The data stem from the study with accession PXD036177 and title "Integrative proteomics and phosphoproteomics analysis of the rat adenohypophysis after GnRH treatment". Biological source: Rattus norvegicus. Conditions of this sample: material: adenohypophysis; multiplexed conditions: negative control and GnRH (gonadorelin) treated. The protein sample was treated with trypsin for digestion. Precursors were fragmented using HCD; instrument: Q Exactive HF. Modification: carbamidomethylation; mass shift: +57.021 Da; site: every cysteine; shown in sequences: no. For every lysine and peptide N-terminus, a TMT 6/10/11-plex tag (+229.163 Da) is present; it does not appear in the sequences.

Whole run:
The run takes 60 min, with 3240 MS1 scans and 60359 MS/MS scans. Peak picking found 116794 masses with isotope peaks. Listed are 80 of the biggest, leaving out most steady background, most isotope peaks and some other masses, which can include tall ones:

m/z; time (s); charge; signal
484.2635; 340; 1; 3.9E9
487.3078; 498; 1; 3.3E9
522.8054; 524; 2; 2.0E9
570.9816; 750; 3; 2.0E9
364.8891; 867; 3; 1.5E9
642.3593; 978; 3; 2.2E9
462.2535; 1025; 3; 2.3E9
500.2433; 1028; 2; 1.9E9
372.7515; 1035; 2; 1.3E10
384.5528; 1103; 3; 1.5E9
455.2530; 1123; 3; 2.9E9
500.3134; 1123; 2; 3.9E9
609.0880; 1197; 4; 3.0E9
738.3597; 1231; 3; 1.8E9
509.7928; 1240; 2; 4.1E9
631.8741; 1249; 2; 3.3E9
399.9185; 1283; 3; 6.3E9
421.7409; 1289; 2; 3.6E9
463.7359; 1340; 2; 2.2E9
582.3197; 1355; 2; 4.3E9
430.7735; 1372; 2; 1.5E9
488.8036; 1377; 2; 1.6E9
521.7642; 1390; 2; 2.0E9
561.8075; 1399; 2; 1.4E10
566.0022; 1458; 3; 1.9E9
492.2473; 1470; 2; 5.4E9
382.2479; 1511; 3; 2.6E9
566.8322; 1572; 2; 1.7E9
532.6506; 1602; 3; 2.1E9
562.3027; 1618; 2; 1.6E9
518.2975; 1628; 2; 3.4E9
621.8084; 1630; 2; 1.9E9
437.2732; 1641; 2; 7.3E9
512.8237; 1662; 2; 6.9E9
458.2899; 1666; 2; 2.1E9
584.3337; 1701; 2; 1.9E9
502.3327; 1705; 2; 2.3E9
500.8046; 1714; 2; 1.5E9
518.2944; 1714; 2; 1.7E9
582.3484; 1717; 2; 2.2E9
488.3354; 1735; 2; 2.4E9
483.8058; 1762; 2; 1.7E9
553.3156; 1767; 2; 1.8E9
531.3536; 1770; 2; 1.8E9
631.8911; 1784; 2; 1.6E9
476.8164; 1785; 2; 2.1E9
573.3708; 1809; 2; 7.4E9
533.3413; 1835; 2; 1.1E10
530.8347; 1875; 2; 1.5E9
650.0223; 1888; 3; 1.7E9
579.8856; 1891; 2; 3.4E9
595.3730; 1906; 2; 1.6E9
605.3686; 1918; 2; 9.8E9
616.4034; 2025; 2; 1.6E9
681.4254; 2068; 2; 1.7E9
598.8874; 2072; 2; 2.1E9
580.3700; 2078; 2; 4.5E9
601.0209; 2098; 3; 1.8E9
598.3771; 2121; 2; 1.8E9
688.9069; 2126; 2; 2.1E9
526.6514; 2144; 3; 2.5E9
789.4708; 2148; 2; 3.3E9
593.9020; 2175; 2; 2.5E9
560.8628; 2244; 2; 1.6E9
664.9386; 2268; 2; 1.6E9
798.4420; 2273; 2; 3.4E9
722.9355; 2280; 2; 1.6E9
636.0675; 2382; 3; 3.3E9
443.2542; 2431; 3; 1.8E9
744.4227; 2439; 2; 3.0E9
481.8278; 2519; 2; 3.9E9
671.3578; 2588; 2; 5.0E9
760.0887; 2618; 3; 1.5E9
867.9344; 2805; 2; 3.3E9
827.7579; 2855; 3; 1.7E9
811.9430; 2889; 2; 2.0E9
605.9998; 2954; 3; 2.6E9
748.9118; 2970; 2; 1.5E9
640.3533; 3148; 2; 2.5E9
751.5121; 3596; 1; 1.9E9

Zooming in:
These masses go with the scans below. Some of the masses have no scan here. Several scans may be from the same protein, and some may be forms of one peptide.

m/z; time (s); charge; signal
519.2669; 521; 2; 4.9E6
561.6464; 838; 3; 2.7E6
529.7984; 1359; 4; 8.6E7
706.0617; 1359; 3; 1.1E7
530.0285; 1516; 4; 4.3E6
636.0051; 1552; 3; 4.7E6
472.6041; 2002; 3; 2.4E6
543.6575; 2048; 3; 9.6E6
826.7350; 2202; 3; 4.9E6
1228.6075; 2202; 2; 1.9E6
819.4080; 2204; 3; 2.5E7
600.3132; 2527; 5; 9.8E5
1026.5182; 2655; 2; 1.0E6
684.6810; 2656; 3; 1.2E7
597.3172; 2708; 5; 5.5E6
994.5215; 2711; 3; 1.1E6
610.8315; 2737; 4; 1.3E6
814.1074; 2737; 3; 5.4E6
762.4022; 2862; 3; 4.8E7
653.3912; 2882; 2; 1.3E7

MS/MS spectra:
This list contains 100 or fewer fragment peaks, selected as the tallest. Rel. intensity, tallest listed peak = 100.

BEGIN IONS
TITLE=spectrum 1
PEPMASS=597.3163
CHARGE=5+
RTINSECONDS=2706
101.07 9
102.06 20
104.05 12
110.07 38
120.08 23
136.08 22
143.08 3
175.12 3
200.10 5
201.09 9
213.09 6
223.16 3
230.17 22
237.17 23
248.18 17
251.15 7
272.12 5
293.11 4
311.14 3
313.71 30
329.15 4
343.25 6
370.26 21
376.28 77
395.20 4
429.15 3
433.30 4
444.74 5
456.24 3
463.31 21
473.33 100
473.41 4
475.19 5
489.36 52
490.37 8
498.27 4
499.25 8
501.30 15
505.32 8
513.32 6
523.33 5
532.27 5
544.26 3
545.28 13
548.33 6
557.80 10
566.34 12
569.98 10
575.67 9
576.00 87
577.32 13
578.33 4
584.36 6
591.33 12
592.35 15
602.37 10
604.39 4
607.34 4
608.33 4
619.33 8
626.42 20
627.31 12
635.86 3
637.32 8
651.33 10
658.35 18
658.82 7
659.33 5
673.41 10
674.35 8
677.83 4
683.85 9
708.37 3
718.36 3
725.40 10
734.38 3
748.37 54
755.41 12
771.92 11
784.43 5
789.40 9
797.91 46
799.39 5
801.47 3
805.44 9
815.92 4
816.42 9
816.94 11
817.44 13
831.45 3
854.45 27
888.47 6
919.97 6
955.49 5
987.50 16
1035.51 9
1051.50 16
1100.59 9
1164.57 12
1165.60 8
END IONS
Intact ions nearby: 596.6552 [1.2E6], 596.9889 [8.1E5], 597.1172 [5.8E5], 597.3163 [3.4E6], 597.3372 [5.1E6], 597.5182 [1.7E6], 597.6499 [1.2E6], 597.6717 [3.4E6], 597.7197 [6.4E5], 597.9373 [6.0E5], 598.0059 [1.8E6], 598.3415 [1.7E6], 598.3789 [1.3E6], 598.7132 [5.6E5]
Possible identities: {"RPYPHDEELEVLMAAEAQAEPK via the M+1 peak": "99%"}
Annotation:
  376.28 y_1
  473.33 y_2
  237.17 y_2++
  602.37 y_3
  673.41 y_4
  801.47 y_5
  498.27 b_6++
  627.31 b_8++
  683.85 b_9++
  456.24 b_9+++
  748.37 b_10++
  499.25 b_10+++
  797.91 b_11++
  532.27 b_11+++
  854.45 b_12++
  919.97 b_13++
  955.49 b_14++
  637.32 b_14+++
  584.36 y_3-H2O
  784.43 y_5-NH3
  789.40 b_11-NH3++
  272.12 int. AAE
  311.14 int. EAQ-H2O
  329.15 int. EAQ
  101.07 immonium Q
  102.06 immonium E
  104.05 immonium M
  110.07 immonium H
  136.08 immonium Y
  230.17 whole tag

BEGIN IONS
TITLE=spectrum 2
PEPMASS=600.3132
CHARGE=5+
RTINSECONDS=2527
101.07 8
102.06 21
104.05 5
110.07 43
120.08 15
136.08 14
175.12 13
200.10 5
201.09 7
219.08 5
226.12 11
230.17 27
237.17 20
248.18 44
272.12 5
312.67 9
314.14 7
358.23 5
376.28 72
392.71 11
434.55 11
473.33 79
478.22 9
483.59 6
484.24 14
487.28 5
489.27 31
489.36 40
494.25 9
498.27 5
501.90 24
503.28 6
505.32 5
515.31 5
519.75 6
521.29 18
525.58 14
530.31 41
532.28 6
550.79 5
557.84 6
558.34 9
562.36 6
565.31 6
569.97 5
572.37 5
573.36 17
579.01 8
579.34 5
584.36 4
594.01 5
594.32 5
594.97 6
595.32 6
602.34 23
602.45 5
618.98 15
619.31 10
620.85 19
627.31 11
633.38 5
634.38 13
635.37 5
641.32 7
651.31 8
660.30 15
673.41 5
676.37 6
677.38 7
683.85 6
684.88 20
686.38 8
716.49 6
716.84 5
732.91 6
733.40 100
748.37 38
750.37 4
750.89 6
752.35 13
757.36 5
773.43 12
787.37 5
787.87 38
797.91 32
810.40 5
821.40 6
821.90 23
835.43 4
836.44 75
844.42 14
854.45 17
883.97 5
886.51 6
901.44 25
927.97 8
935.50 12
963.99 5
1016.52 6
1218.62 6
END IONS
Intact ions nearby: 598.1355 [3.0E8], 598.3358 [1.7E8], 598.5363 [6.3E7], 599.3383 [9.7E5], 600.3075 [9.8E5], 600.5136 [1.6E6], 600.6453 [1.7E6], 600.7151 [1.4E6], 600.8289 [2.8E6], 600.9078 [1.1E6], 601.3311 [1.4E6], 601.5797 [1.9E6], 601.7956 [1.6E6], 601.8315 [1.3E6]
Possible identities: {"RPYPHDEELEVLM[Oxidation]AAEAQAEPK": "90%"}
Annotation:
  376.28 y_1
  473.33 y_2
  237.17 y_2++
  673.41 y_4
  498.27 b_6++
  627.31 b_8++
  683.85 b_9++
  748.37 b_10++
  797.91 b_11++
  532.28 b_11+++
  854.45 b_12++
  569.97 b_12+++
  927.97 b_13++
  618.98 b_13+++
  584.36 y_3-H2O
  272.12 int. AAE
  101.07 immonium Q
  102.06 immonium E
  104.05 immonium M
  110.07 immonium H
  136.08 immonium Y
  230.17 whole tag

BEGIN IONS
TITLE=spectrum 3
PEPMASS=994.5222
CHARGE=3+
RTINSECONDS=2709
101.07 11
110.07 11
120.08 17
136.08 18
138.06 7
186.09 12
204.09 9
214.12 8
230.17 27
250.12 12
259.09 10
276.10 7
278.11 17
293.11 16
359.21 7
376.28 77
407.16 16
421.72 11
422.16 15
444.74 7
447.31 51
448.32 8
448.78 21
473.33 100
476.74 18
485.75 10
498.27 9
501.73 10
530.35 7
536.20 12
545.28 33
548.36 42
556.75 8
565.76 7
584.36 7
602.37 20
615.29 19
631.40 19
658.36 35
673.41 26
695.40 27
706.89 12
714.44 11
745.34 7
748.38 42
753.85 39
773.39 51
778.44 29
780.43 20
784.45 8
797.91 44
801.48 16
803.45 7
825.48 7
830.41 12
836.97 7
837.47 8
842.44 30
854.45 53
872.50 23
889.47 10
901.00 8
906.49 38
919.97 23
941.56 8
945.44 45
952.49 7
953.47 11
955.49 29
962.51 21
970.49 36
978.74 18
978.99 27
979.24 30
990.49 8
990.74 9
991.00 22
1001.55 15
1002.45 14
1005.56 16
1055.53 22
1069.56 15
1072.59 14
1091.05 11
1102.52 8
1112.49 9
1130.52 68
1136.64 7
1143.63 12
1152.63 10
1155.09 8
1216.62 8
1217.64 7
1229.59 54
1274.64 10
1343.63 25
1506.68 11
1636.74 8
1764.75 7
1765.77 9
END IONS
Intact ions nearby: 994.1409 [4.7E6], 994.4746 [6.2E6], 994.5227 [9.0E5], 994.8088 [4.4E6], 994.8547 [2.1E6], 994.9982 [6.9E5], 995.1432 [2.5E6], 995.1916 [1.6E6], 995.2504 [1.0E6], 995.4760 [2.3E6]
Compared with scan 2, the neutral mass is about 15.98 Da lighter. The peaks in common include scan 2's b_6++, b_10++, b_11++, b_12++, y_1, y_2 and y_4. Moved by the same mass, divided by the ion's charge: scan 2's b_13++ to 919.97.
Possible identities: {"RPYPHDEELEVLMAAEAQAEPK": "99%"}
Annotation:
  376.28 y_1
  473.33 y_2
  602.37 y_3
  673.41 y_4
  801.48 y_5
  872.50 y_6
  1001.55 y_7
  1072.59 y_8
  1143.63 y_9
  498.27 b_6++
  748.38 b_10++
  797.91 b_11++
  854.45 b_12++
  919.97 b_13++
  955.49 b_14++
  991.00 b_15++
  1055.53 b_16++
  1091.05 b_17++
  1155.09 b_18++
  584.36 y_3-H2O
  784.45 y_5-NH3
  101.07 immonium Q
  110.07 immonium H
  136.08 immonium Y
  230.17 whole tag

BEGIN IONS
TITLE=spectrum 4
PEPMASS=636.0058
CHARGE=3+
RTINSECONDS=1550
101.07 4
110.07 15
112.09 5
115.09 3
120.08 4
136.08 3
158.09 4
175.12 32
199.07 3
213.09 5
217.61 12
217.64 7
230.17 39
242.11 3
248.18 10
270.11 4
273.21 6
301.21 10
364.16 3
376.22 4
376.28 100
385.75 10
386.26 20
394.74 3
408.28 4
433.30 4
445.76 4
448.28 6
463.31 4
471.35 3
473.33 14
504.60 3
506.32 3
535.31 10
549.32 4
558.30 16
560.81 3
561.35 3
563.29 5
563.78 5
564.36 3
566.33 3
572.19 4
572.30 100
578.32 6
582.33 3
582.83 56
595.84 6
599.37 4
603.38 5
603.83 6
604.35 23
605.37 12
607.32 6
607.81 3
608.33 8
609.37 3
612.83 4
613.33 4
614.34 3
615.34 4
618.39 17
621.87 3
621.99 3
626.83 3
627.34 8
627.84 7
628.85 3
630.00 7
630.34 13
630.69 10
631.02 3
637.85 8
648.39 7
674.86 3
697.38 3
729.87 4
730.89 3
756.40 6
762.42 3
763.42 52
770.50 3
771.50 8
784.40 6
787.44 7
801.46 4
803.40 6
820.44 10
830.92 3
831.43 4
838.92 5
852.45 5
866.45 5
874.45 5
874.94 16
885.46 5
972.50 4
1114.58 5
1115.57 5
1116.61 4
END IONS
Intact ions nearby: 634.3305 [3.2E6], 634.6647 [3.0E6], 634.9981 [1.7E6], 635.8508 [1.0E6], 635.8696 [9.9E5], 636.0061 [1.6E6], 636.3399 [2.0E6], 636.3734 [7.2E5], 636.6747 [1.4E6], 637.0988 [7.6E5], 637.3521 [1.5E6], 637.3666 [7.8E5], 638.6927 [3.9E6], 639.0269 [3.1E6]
Possible identities: {"AFSIDGPSTSRPQSAR": "99%"}
Annotation:
  175.12 y_1
  558.30 y_5
  572.30 y_11++
  729.87 y_14++
  803.40 y_15++
  301.21 b_1
  448.28 b_2
  535.31 b_3
  648.39 b_4
  763.42 b_5
  820.44 b_6
  674.86 b_11++
  866.45 b_15++
  158.09 y_1-NH3
  697.38 y_6-NH3
  784.40 y_7-NH3
  885.46 y_8-NH3
  972.50 y_9-NH3
  563.29 y_11-H2O++
  563.78 y_11-NH3++
  273.21 a_1
  630.00 p-H2O+++
  630.34 p-NH3+++
  242.11 int. GPS
  270.11 int. DGP
  101.07 immonium Q
  112.09 immonium R-NH3
  120.08 immonium F
  230.17 whole tag

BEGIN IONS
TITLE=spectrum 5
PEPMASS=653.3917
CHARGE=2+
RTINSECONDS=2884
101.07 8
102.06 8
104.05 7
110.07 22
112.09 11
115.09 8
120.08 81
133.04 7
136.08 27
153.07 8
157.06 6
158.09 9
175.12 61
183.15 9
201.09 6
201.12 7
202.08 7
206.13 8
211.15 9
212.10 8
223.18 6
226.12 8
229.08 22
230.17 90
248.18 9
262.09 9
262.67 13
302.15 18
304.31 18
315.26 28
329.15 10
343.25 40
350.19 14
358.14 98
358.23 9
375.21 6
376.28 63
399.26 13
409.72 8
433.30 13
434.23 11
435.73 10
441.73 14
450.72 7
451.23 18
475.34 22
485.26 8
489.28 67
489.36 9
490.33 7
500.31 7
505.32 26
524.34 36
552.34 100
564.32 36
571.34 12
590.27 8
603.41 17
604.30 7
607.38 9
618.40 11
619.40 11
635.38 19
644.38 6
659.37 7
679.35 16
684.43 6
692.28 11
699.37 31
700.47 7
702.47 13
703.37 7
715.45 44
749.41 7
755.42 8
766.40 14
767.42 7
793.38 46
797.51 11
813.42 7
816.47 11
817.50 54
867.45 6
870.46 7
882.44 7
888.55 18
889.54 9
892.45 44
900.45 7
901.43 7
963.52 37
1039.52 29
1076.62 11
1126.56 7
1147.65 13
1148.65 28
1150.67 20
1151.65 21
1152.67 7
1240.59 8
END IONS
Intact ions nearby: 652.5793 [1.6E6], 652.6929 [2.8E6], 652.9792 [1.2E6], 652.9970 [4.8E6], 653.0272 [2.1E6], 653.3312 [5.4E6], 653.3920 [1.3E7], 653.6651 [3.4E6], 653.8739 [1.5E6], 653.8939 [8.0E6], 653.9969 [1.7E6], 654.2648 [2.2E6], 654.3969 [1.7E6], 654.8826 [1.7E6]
Possible identities: {"IFLVDAVSGR": "99%"}
Annotation:
  175.12 y_1
  489.28 y_5
  604.30 y_6
  703.37 y_7
  816.47 y_8
  963.52 y_9
  343.25 b_1
  603.41 b_3
  702.47 b_4
  817.50 b_5
  888.55 b_6
  158.09 y_1-NH3
  302.15 y_3-NH3
  315.26 a_1
  644.38 p-H2O++
  112.09 immonium R-NH3
  120.08 immonium F
  230.17 whole tag

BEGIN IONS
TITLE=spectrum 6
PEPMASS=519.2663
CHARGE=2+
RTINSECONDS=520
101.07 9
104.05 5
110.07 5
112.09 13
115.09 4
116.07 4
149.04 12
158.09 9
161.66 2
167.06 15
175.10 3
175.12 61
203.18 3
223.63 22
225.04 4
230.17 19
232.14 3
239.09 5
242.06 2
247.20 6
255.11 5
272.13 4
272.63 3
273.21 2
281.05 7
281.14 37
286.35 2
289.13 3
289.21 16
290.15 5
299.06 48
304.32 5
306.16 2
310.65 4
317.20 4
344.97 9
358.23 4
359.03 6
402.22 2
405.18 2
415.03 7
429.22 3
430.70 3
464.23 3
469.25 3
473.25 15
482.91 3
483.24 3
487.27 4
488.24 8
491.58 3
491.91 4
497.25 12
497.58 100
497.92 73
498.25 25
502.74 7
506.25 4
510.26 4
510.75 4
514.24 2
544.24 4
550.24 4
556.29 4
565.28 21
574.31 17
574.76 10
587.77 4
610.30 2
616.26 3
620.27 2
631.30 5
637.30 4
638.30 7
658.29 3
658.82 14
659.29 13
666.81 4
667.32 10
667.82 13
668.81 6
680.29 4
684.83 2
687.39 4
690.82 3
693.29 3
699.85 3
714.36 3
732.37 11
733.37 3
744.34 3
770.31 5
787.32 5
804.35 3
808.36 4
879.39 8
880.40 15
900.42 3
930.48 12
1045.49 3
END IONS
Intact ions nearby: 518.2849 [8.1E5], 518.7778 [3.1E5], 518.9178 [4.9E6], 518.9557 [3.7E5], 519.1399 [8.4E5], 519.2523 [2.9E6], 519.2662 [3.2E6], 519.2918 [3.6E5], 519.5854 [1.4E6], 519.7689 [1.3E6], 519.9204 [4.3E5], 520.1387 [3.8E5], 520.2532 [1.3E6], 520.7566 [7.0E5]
Possible identities: {"QDTGTMR": "95%"}
Annotation:
  175.12 y_1
  306.16 y_2
  464.23 y_4
  565.28 y_5
  680.29 y_6
  358.23 b_1
  473.25 b_2
  574.31 b_3
  732.37 b_5
  158.09 y_1-NH3
  289.13 y_2-NH3
  556.29 b_3-H2O
  714.36 b_5-H2O
  510.26 p-H2O++
  510.75 p-NH3++
  101.07 immonium Q
  104.05 immonium M
  112.09 immonium R-NH3
  230.17 whole tag

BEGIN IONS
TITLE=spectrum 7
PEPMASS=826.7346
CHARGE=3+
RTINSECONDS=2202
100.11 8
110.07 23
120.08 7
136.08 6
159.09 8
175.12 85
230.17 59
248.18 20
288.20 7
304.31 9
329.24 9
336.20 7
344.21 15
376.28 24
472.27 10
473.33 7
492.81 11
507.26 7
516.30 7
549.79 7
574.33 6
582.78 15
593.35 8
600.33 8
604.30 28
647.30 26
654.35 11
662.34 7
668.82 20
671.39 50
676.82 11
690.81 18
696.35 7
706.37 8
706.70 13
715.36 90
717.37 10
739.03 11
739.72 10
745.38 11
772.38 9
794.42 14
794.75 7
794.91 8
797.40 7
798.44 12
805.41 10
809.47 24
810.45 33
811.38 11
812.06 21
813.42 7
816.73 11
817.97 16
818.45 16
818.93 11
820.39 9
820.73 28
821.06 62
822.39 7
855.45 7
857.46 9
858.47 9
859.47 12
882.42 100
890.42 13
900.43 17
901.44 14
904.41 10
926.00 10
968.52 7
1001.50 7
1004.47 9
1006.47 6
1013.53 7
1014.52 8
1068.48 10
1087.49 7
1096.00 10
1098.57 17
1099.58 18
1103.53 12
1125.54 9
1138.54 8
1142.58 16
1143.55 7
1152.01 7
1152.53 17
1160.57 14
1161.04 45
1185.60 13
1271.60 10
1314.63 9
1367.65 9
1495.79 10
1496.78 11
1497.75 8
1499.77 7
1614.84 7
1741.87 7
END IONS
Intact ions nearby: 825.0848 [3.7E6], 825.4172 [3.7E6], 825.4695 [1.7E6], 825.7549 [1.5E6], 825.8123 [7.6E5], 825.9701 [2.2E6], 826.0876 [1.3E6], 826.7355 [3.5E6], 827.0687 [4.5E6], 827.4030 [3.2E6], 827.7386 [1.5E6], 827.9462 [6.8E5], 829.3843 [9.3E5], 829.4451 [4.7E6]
Possible identities: {"NQQDGQLEESPGSWPGAGTIR plus a sodium ion in place of a proton (+21.982 Da), site not determined": "90%"}
Annotation:
  175.12 y_1
  288.20 y_2
  574.33 y_6
  671.39 y_7
  336.20 y_7++
  857.46 y_8
  1001.50 y_10
  1098.57 y_11
  549.79 y_11++
  1185.60 y_12
  668.82 y_13++
  882.42 y_17++
  344.21 b_1
  472.27 b_2
  600.33 b_3
  715.36 b_4
  772.38 b_5
  900.43 b_6
  1013.53 b_7
  1142.58 b_8
  654.35 y_7-NH3
  1125.54 b_8-NH3
  820.73 p-H2O+++
  821.06 p-NH3+++
  159.09 immonium W
  230.17 whole tag
  1014.52 b_7 isotope
  1099.58 y_11 isotope

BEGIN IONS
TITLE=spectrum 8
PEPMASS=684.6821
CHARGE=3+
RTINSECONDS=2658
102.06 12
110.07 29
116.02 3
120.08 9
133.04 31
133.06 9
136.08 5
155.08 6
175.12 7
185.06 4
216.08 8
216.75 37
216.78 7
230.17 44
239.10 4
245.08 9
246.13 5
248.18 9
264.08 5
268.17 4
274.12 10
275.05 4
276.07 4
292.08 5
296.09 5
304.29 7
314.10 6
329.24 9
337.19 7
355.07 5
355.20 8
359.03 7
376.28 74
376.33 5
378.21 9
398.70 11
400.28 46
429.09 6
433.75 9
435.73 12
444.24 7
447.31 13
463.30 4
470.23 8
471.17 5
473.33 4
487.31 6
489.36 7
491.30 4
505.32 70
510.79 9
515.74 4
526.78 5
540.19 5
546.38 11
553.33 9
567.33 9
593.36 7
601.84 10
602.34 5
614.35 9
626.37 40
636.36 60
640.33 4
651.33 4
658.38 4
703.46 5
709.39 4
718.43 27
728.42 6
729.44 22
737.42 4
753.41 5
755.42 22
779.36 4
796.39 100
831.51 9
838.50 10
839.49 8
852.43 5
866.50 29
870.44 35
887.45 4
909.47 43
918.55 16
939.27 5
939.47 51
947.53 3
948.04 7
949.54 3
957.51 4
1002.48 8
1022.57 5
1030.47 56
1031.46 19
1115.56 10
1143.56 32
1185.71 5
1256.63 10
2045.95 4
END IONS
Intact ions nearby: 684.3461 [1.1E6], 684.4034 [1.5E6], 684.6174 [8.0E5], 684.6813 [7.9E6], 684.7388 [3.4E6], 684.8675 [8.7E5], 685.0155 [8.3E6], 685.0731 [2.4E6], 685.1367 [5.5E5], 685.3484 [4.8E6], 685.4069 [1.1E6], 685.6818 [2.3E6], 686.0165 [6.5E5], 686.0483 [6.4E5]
Possible identities: {"VAPEEDCIICMEK": "99%"}
Annotation:
  376.28 y_1
  505.32 y_2
  636.36 y_3
  796.39 y_4
  398.70 y_4++
  909.47 y_5
  1022.57 y_6
  329.24 b_1
  400.28 b_2
  626.37 b_4
  755.42 b_5
  870.44 b_6
  1030.47 b_7
  1143.56 b_8
  1256.63 b_9
  487.31 y_2-H2O
  779.36 y_4-NH3
  852.43 b_6-H2O
  1002.48 a_7
  1115.56 a_8
  245.08 int. ED
  246.13 int. CI-CO
  264.08 int. CM-CO
  274.12 int. CI
  276.07 int. DC
  292.08 int. CM
  471.17 int. PEED
  102.06 immonium E
  133.04 immonium C(cam)
  230.17 whole tag

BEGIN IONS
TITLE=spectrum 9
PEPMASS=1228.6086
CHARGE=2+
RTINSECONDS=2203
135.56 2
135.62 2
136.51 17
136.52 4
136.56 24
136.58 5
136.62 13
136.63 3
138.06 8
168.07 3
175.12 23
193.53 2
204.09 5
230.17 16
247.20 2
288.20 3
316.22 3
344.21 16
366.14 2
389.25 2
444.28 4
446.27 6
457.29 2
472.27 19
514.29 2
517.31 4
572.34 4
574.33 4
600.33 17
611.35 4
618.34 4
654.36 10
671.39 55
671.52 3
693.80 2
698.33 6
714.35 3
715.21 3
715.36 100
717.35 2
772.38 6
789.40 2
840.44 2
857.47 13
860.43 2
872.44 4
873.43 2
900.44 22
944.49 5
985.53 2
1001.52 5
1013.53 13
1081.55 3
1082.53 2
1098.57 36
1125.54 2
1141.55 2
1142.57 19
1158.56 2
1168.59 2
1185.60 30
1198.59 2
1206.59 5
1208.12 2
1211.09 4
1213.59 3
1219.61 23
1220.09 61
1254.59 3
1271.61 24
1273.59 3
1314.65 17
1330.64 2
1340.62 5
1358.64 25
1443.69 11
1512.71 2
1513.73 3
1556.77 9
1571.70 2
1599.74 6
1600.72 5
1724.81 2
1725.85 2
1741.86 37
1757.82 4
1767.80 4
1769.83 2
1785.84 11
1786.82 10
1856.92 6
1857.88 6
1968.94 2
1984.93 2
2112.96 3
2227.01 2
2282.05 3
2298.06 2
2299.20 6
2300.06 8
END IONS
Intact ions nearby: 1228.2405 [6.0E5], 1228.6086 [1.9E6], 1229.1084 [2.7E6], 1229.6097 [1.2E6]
Against scan 7, this peptide measures about 21.98 Da lighter. Shared peaks include that scan's y_1, y_2, y_6, y_7, y_8, y_10, y_11 and y_12.
Possible identities: {"NQQDGQLEESPGSWPGAGTIR": "99%"}
Annotation:
  175.12 y_1
  288.20 y_2
  389.25 y_3
  446.27 y_4
  517.31 y_5
  574.33 y_6
  671.39 y_7
  857.47 y_8
  944.49 y_9
  1001.52 y_10
  1098.57 y_11
  1185.60 y_12
  1314.65 y_13
  1443.69 y_14
  1556.77 y_15
  1741.86 y_17
  1984.93 y_19
  344.21 b_1
  472.27 b_2
  600.33 b_3
  715.36 b_4
  772.38 b_5
  900.44 b_6
  1013.53 b_7
  1142.57 b_8
  1271.61 b_9
  1358.64 b_10
  1512.71 b_12
  1599.74 b_13
  1785.84 b_14
  654.36 y_7-NH3
  840.44 y_8-NH3
  1081.55 y_11-NH3
  1724.81 y_17-NH3
  698.33 b_4-NH3
  1125.54 b_8-NH3
  1254.59 b_9-NH3
  1340.62 b_10-H2O
  1767.80 b_14-H2O
  316.22 a_1
  444.28 a_2
  572.34 a_3
  872.44 a_6
  985.53 a_7
  1330.64 a_10
  1757.82 a_14
  1219.61 p-H2O++
  1220.09 p-NH3++
  230.17 whole tag
  1513.73 b_12 isotope

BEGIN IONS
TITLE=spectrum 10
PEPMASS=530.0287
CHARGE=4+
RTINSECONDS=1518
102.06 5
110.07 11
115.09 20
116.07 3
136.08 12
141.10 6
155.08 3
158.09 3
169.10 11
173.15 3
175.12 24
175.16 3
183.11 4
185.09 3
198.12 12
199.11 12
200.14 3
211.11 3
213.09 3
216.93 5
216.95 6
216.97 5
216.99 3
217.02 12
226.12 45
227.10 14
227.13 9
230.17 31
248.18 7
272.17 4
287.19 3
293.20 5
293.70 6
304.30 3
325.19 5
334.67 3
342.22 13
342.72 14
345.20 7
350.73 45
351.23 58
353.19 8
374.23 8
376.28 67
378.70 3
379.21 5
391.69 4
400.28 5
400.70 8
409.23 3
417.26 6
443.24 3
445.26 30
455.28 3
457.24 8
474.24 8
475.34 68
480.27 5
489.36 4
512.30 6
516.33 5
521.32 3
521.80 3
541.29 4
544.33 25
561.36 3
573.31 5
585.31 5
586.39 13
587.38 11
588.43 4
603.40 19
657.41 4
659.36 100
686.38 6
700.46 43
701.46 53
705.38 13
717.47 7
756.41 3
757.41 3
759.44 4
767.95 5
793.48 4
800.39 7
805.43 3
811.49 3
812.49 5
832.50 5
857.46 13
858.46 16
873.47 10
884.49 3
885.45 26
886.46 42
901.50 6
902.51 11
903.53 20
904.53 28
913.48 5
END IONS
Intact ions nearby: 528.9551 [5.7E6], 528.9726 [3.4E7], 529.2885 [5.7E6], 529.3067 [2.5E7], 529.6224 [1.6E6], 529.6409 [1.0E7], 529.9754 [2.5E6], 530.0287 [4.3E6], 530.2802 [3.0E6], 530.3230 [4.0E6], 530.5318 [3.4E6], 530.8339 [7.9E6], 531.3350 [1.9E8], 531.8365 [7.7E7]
Possible identities: {"HSMTNLPAYPAPQAPHR": "99%"}
Annotation:
  175.12 y_1
  409.23 y_3
  480.27 y_4
  705.38 y_6
  353.19 y_6++
  873.47 y_8
  659.36 y_12++
  585.31 b_3
  800.39 b_5
  400.70 b_5++
  913.48 b_6
  457.24 b_6++
  541.29 b_8++
  158.09 y_1-NH3
  334.67 b_4-H2O++
  391.69 b_5-H2O++
  110.07 immonium H
  136.08 immonium Y
  230.17 whole tag

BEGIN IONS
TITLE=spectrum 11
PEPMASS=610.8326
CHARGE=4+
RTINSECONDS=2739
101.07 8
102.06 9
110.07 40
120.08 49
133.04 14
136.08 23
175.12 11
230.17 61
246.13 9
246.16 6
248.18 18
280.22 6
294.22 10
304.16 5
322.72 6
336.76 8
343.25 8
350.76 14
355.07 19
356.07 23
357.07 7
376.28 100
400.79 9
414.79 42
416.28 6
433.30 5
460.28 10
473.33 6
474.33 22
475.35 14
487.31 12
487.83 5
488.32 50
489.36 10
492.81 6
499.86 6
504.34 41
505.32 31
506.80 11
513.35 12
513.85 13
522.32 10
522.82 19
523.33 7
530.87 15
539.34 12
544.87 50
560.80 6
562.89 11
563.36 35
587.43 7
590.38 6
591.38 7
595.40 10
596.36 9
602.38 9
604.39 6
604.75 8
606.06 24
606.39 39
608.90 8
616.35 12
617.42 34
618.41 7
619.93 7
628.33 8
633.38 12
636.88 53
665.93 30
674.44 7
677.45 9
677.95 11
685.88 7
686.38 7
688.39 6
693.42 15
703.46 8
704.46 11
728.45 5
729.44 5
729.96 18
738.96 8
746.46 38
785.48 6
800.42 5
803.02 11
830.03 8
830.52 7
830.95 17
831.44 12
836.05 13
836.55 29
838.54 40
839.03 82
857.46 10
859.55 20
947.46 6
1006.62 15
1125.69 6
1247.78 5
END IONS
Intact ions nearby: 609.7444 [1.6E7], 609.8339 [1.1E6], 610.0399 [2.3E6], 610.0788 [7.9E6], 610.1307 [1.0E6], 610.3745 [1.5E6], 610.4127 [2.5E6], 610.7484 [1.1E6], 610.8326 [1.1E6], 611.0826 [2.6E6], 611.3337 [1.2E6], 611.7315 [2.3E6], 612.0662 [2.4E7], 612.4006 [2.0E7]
Possible identities: {"IRPESSILFLCDM[Oxidation]QEK": "99%"}
Annotation:
  376.28 y_1
  505.32 y_2
  633.38 y_3
  343.25 b_1
  506.80 b_7++
  1125.69 b_8
  636.88 b_9++
  693.42 b_10++
  830.95 b_12++
  487.31 y_2-H2O
  616.35 y_3-NH3
  831.44 y_5-CH4SO
  101.07 immonium Q
  102.06 immonium E
  120.08 immonium F
  133.04 immonium C(cam)
  230.17 whole tag

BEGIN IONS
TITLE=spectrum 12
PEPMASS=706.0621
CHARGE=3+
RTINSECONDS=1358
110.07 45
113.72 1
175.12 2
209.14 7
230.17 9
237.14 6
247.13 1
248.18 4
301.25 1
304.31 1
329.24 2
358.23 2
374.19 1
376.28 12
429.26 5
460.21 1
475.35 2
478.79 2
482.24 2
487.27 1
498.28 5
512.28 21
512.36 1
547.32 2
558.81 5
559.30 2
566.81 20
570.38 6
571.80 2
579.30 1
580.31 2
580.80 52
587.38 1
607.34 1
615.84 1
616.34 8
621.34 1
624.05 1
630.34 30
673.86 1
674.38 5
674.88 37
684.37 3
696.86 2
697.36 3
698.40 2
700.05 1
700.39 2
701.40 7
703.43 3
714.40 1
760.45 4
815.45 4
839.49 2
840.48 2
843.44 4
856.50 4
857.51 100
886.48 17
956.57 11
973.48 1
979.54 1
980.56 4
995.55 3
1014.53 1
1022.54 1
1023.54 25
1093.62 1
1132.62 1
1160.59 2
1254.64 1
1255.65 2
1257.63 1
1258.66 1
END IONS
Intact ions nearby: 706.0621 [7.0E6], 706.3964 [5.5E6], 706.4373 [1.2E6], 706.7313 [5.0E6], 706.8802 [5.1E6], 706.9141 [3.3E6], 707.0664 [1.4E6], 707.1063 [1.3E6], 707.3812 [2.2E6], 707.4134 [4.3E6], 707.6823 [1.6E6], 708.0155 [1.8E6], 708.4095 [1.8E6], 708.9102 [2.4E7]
Possible identities: {"VGSLDNAHHVPGGGNVK": "99%"}
Annotation:
  376.28 y_1
  475.35 y_2
  703.43 y_5
  760.45 y_6
  857.51 y_7
  429.26 y_7++
  956.57 y_8
  478.79 y_8++
  547.32 y_9++
  615.84 y_10++
  329.24 b_1
  701.40 b_5
  815.45 b_6
  886.48 b_7
  1023.54 b_8
  512.28 b_8++
  1160.59 b_9
  580.80 b_9++
  630.34 b_10++
  840.48 y_7-NH3
  607.34 y_10-NH3++
  571.80 b_9-H2O++
  621.34 b_10-H2O++
  301.25 a_1
  995.55 a_8
  700.05 p-H2O+++
  700.39 p-NH3+++
  209.14 int. HV-CO
  237.14 int. HV
  374.19 int. HHV
  460.21 int. NAHH
  482.24 int. PGGGNV
  110.07 immonium H
  230.17 whole tag

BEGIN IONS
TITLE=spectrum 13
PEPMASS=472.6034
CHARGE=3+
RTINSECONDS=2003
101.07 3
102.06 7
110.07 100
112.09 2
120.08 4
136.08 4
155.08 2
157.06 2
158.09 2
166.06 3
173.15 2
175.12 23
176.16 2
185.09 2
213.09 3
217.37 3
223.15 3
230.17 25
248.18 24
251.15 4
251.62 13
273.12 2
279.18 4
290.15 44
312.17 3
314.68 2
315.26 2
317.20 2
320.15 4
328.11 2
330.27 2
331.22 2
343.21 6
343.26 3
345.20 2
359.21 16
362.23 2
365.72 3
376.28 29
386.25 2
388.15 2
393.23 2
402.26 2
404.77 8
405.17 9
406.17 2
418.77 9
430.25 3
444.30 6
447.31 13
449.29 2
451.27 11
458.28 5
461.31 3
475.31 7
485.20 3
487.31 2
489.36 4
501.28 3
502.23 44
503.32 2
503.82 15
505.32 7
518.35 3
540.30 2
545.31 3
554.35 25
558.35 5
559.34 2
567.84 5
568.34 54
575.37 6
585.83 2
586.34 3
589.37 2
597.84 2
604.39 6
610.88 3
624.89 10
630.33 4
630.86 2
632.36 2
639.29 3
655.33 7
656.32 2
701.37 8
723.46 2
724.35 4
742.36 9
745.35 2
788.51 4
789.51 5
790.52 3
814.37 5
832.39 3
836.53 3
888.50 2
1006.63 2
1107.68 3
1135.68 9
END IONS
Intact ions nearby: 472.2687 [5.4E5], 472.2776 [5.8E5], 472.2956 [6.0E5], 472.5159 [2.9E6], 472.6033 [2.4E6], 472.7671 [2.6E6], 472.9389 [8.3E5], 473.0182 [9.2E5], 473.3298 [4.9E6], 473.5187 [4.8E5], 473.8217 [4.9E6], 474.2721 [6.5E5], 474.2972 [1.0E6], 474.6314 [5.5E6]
Possible identities: {"YFDSVQAK": "90%"}
Annotation:
  376.28 y_1
  447.31 y_2
  575.37 y_3
  393.23 b_1
  540.30 b_2
  655.33 b_3
  742.36 b_4
  558.35 y_3-NH3
  724.35 b_4-H2O
  101.07 immonium Q
  120.08 immonium F
  136.08 immonium Y
  230.17 whole tag

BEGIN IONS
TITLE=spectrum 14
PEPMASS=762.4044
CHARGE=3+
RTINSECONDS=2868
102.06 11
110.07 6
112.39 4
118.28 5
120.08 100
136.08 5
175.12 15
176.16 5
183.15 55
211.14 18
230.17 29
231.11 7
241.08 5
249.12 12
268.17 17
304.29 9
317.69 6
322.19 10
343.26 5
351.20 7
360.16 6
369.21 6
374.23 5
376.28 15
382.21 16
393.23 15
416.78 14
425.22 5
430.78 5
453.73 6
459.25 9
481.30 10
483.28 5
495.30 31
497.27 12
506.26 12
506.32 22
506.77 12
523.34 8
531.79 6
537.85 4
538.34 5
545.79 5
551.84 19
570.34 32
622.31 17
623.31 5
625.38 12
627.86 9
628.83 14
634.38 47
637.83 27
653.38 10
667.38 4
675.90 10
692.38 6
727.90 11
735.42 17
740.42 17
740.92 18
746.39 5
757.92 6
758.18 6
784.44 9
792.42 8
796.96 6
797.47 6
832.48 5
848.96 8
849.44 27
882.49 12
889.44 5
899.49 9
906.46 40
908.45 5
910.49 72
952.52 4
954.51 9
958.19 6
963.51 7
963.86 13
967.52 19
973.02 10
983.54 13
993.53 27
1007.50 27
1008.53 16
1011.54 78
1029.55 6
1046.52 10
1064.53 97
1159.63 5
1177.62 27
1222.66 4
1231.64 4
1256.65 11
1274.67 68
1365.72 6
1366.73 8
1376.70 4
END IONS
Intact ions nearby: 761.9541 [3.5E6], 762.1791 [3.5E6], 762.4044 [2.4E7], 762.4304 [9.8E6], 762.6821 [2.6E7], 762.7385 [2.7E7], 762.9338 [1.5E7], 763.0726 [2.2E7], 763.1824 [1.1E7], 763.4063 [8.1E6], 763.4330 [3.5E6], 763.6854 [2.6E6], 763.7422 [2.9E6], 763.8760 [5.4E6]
Possible identities: {"YLQEFTPLGTGGGLYHFR": "99%"}
Annotation:
  175.12 y_1
  322.19 y_2
  459.25 y_3
  622.31 y_4
  792.42 y_6
  849.44 y_7
  425.22 y_7++
  906.46 y_8
  453.73 y_8++
  1007.50 y_9
  1064.53 y_10
  1177.62 y_11
  1274.67 y_12
  637.83 y_12++
  393.23 b_1
  506.32 b_2
  634.38 b_3
  910.49 b_5
  1011.54 b_6
  889.44 y_8-NH3
  1046.52 y_10-H2O
  1256.65 y_12-H2O
  628.83 y_12-H2O++
  746.39 b_4-NH3
  993.53 b_6-H2O
  882.49 a_5
  983.54 a_6
  183.15 int. PL-CO
  211.14 int. PL
  231.11 int. FT-H2O
  249.12 int. FT
  268.17 int. PLG
  369.21 int. TPLG
  102.06 immonium E
  110.07 immonium H
  120.08 immonium F
  136.08 immonium Y
  230.17 whole tag

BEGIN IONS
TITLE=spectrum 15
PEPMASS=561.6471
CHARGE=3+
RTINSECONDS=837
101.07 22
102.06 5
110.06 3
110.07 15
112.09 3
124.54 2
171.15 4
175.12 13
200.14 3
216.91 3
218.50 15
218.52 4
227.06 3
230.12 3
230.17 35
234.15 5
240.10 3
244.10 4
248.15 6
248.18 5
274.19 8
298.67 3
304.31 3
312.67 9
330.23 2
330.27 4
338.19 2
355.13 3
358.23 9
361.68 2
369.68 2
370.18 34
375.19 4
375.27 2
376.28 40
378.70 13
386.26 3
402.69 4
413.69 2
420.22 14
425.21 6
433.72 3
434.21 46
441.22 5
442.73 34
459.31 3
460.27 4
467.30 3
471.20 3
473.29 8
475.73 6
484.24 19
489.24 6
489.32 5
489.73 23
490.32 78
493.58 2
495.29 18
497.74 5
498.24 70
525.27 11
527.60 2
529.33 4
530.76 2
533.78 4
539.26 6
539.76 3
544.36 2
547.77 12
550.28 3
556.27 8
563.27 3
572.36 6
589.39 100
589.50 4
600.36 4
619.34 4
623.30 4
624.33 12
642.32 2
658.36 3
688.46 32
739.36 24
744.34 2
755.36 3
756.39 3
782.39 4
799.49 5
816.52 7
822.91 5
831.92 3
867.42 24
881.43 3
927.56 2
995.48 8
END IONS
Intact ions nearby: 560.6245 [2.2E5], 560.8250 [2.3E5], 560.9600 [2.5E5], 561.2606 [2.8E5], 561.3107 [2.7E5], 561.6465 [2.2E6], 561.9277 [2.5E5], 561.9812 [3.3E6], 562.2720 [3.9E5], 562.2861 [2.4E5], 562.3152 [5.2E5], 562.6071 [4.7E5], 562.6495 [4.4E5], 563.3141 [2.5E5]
Possible identities: {"QHEDQQVVNK": "99%"}
Annotation:
  376.28 y_1
  490.32 y_2
  589.39 y_3
  688.46 y_4
  816.52 y_5
  358.23 b_1
  495.29 b_2
  248.15 b_2++
  624.33 b_3
  312.67 b_3++
  739.36 b_4
  370.18 b_4++
  867.42 b_5
  434.21 b_5++
  995.48 b_6
  498.24 b_6++
  547.77 b_7++
  473.29 y_2-NH3
  572.36 y_3-NH3
  799.49 y_5-NH3
  425.21 b_5-H2O++
  489.24 b_6-H2O++
  489.73 b_6-NH3++
  539.26 b_7-NH3++
  330.23 a_1
  467.30 a_2
  101.07 immonium Q
  102.06 immonium E
  110.07 immonium H
  230.17 whole tag

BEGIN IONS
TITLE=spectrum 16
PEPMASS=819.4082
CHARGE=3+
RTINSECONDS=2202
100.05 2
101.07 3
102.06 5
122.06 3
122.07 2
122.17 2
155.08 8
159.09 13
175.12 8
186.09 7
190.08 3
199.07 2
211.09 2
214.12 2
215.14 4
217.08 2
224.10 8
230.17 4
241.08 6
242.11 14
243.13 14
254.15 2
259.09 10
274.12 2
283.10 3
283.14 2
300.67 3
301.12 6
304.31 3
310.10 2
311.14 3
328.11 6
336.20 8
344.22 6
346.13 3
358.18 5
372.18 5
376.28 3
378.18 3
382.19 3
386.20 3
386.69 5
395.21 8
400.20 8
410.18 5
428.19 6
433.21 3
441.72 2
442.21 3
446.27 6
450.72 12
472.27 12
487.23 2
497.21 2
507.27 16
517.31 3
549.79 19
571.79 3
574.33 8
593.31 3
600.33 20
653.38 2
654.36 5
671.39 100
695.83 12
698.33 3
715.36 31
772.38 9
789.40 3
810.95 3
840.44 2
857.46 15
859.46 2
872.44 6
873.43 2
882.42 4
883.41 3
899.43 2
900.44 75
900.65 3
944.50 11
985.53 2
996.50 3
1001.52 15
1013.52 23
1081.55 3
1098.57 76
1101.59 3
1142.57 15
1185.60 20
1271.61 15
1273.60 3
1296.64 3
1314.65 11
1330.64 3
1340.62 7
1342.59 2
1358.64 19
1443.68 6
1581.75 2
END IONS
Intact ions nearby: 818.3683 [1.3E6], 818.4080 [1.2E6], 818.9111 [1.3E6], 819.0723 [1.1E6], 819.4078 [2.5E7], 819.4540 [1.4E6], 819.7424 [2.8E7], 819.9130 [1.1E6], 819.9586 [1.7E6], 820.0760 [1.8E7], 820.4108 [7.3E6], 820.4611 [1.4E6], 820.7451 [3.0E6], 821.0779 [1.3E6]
The same neutral mass as scan 9, in a different charge state and at about the same time. Shared peaks include scan 9's y_7, y_8, y_9, y_10, y_11, y_12, y_13 and y_14.
Possible identities: {"NQQDGQLEESPGSWPGAGTIR": "99%"}
Annotation:
  175.12 y_1
  446.27 y_4
  517.31 y_5
  574.33 y_6
  671.39 y_7
  336.20 y_7++
  857.46 y_8
  944.50 y_9
  1001.52 y_10
  1098.57 y_11
  549.79 y_11++
  1185.60 y_12
  593.31 y_12++
  1314.65 y_13
  1443.68 y_14
  344.22 b_1
  472.27 b_2
  600.33 b_3
  715.36 b_4
  772.38 b_5
  900.44 b_6
  1013.52 b_7
  1142.57 b_8
  1271.61 b_9
  1358.64 b_10
  653.38 y_7-H2O
  654.36 y_7-NH3
  840.44 y_8-NH3
  1081.55 y_11-NH3
  1296.64 y_13-H2O
  698.33 b_4-NH3
  882.42 b_6-H2O
  883.41 b_6-NH3
  996.50 b_7-NH3
  1340.62 b_10-H2O
  1581.75 b_13-H2O
  872.44 a_6
  985.53 a_7
  155.08 int. PG
  186.09 int. GQ
  199.07 int. ES-H2O
  215.14 int. TI
  217.08 int. ES
  224.10 int. SPG-H2O
  241.08 int. EE-H2O
  242.11 int. SPG
  243.13 int. LE
  259.09 int. EE
  274.12 int. SW
  283.14 int. PGAG
  301.12 int. QDG
  328.11 int. EES-H2O
  346.13 int. EES
  372.18 int. LEE
  428.19 int. PGSW
  101.07 immonium Q
  102.06 immonium E
  159.09 immonium W
  230.17 whole tag

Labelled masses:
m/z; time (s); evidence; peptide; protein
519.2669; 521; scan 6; QDTGTMR; Dtx2
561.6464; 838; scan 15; QHEDQQVVNK; Erbin
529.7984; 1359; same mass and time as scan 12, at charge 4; VGSLDNAHHVPGGGNVK; Map2
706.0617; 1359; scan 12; VGSLDNAHHVPGGGNVK; Map2
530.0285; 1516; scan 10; HSMTNLPAYPAPQAPHR; Dtx2
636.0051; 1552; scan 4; AFSIDGPSTSRPQSAR; Erbin
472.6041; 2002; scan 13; YFDSVQAK; Ubr2
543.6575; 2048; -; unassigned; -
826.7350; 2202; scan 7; NQQDGQLEESPGSWPGAGTIR + a sodium ion in place of a proton (+21.982 Da) (site open); Gmppa
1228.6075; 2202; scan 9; NQQDGQLEESPGSWPGAGTIR; Gmppa
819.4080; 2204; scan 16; NQQDGQLEESPGSWPGAGTIR; Gmppa
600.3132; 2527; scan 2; RPYPHDEELEVLM[Oxidation]AAEAQAEPK; Map2
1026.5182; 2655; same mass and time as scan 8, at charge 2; VAPEEDCIICMEK; Dtx2
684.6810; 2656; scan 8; VAPEEDCIICMEK; Dtx2
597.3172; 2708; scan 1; RPYPHDEELEVLMAAEAQAEPK via the M+1 peak; Map2
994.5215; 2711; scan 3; RPYPHDEELEVLMAAEAQAEPK; Map2
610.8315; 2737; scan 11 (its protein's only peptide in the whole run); IRPESSILFLCDM[Oxidation]QEK; Isoc2a (rests on one peptide)
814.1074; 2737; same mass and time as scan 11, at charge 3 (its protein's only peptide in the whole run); IRPESSILFLCDM[Oxidation]QEK; Isoc2a (rests on one peptide)
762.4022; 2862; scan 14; YLQEFTPLGTGGGLYHFR; Gmppa
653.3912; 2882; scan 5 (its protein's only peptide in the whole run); IFLVDAVSGR; Tmem67 (rests on one peptide)

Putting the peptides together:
- Scans 1, 2, 3 and 12: 2 peptides of Microtubule-associated protein 2 (Map2, P15146). These scans cover residues 1329-1350 and 1774-1790 of its 1861 residues.
- Scans 4 and 15: 2 peptides of Erbin (Erbin, A0A8I6AE43). These scans cover residues 520-529 and 1124-1139 of its 1451 residues.
- Scans 6, 8 and 10: 3 peptides of E3 ubiquitin-protein ligase (Dtx2, A6J094). These scans cover residues 87-93, 216-232 and 403-415 of its 619 residues.
- Scans 7, 9, 14 and 16: 2 peptides of Mannose-1-phosphate guanylyltransferase regulatory subunit alpha (Gmppa, Q5XIC1). These scans cover residues 82-99 and 201-221 of its 420 residues.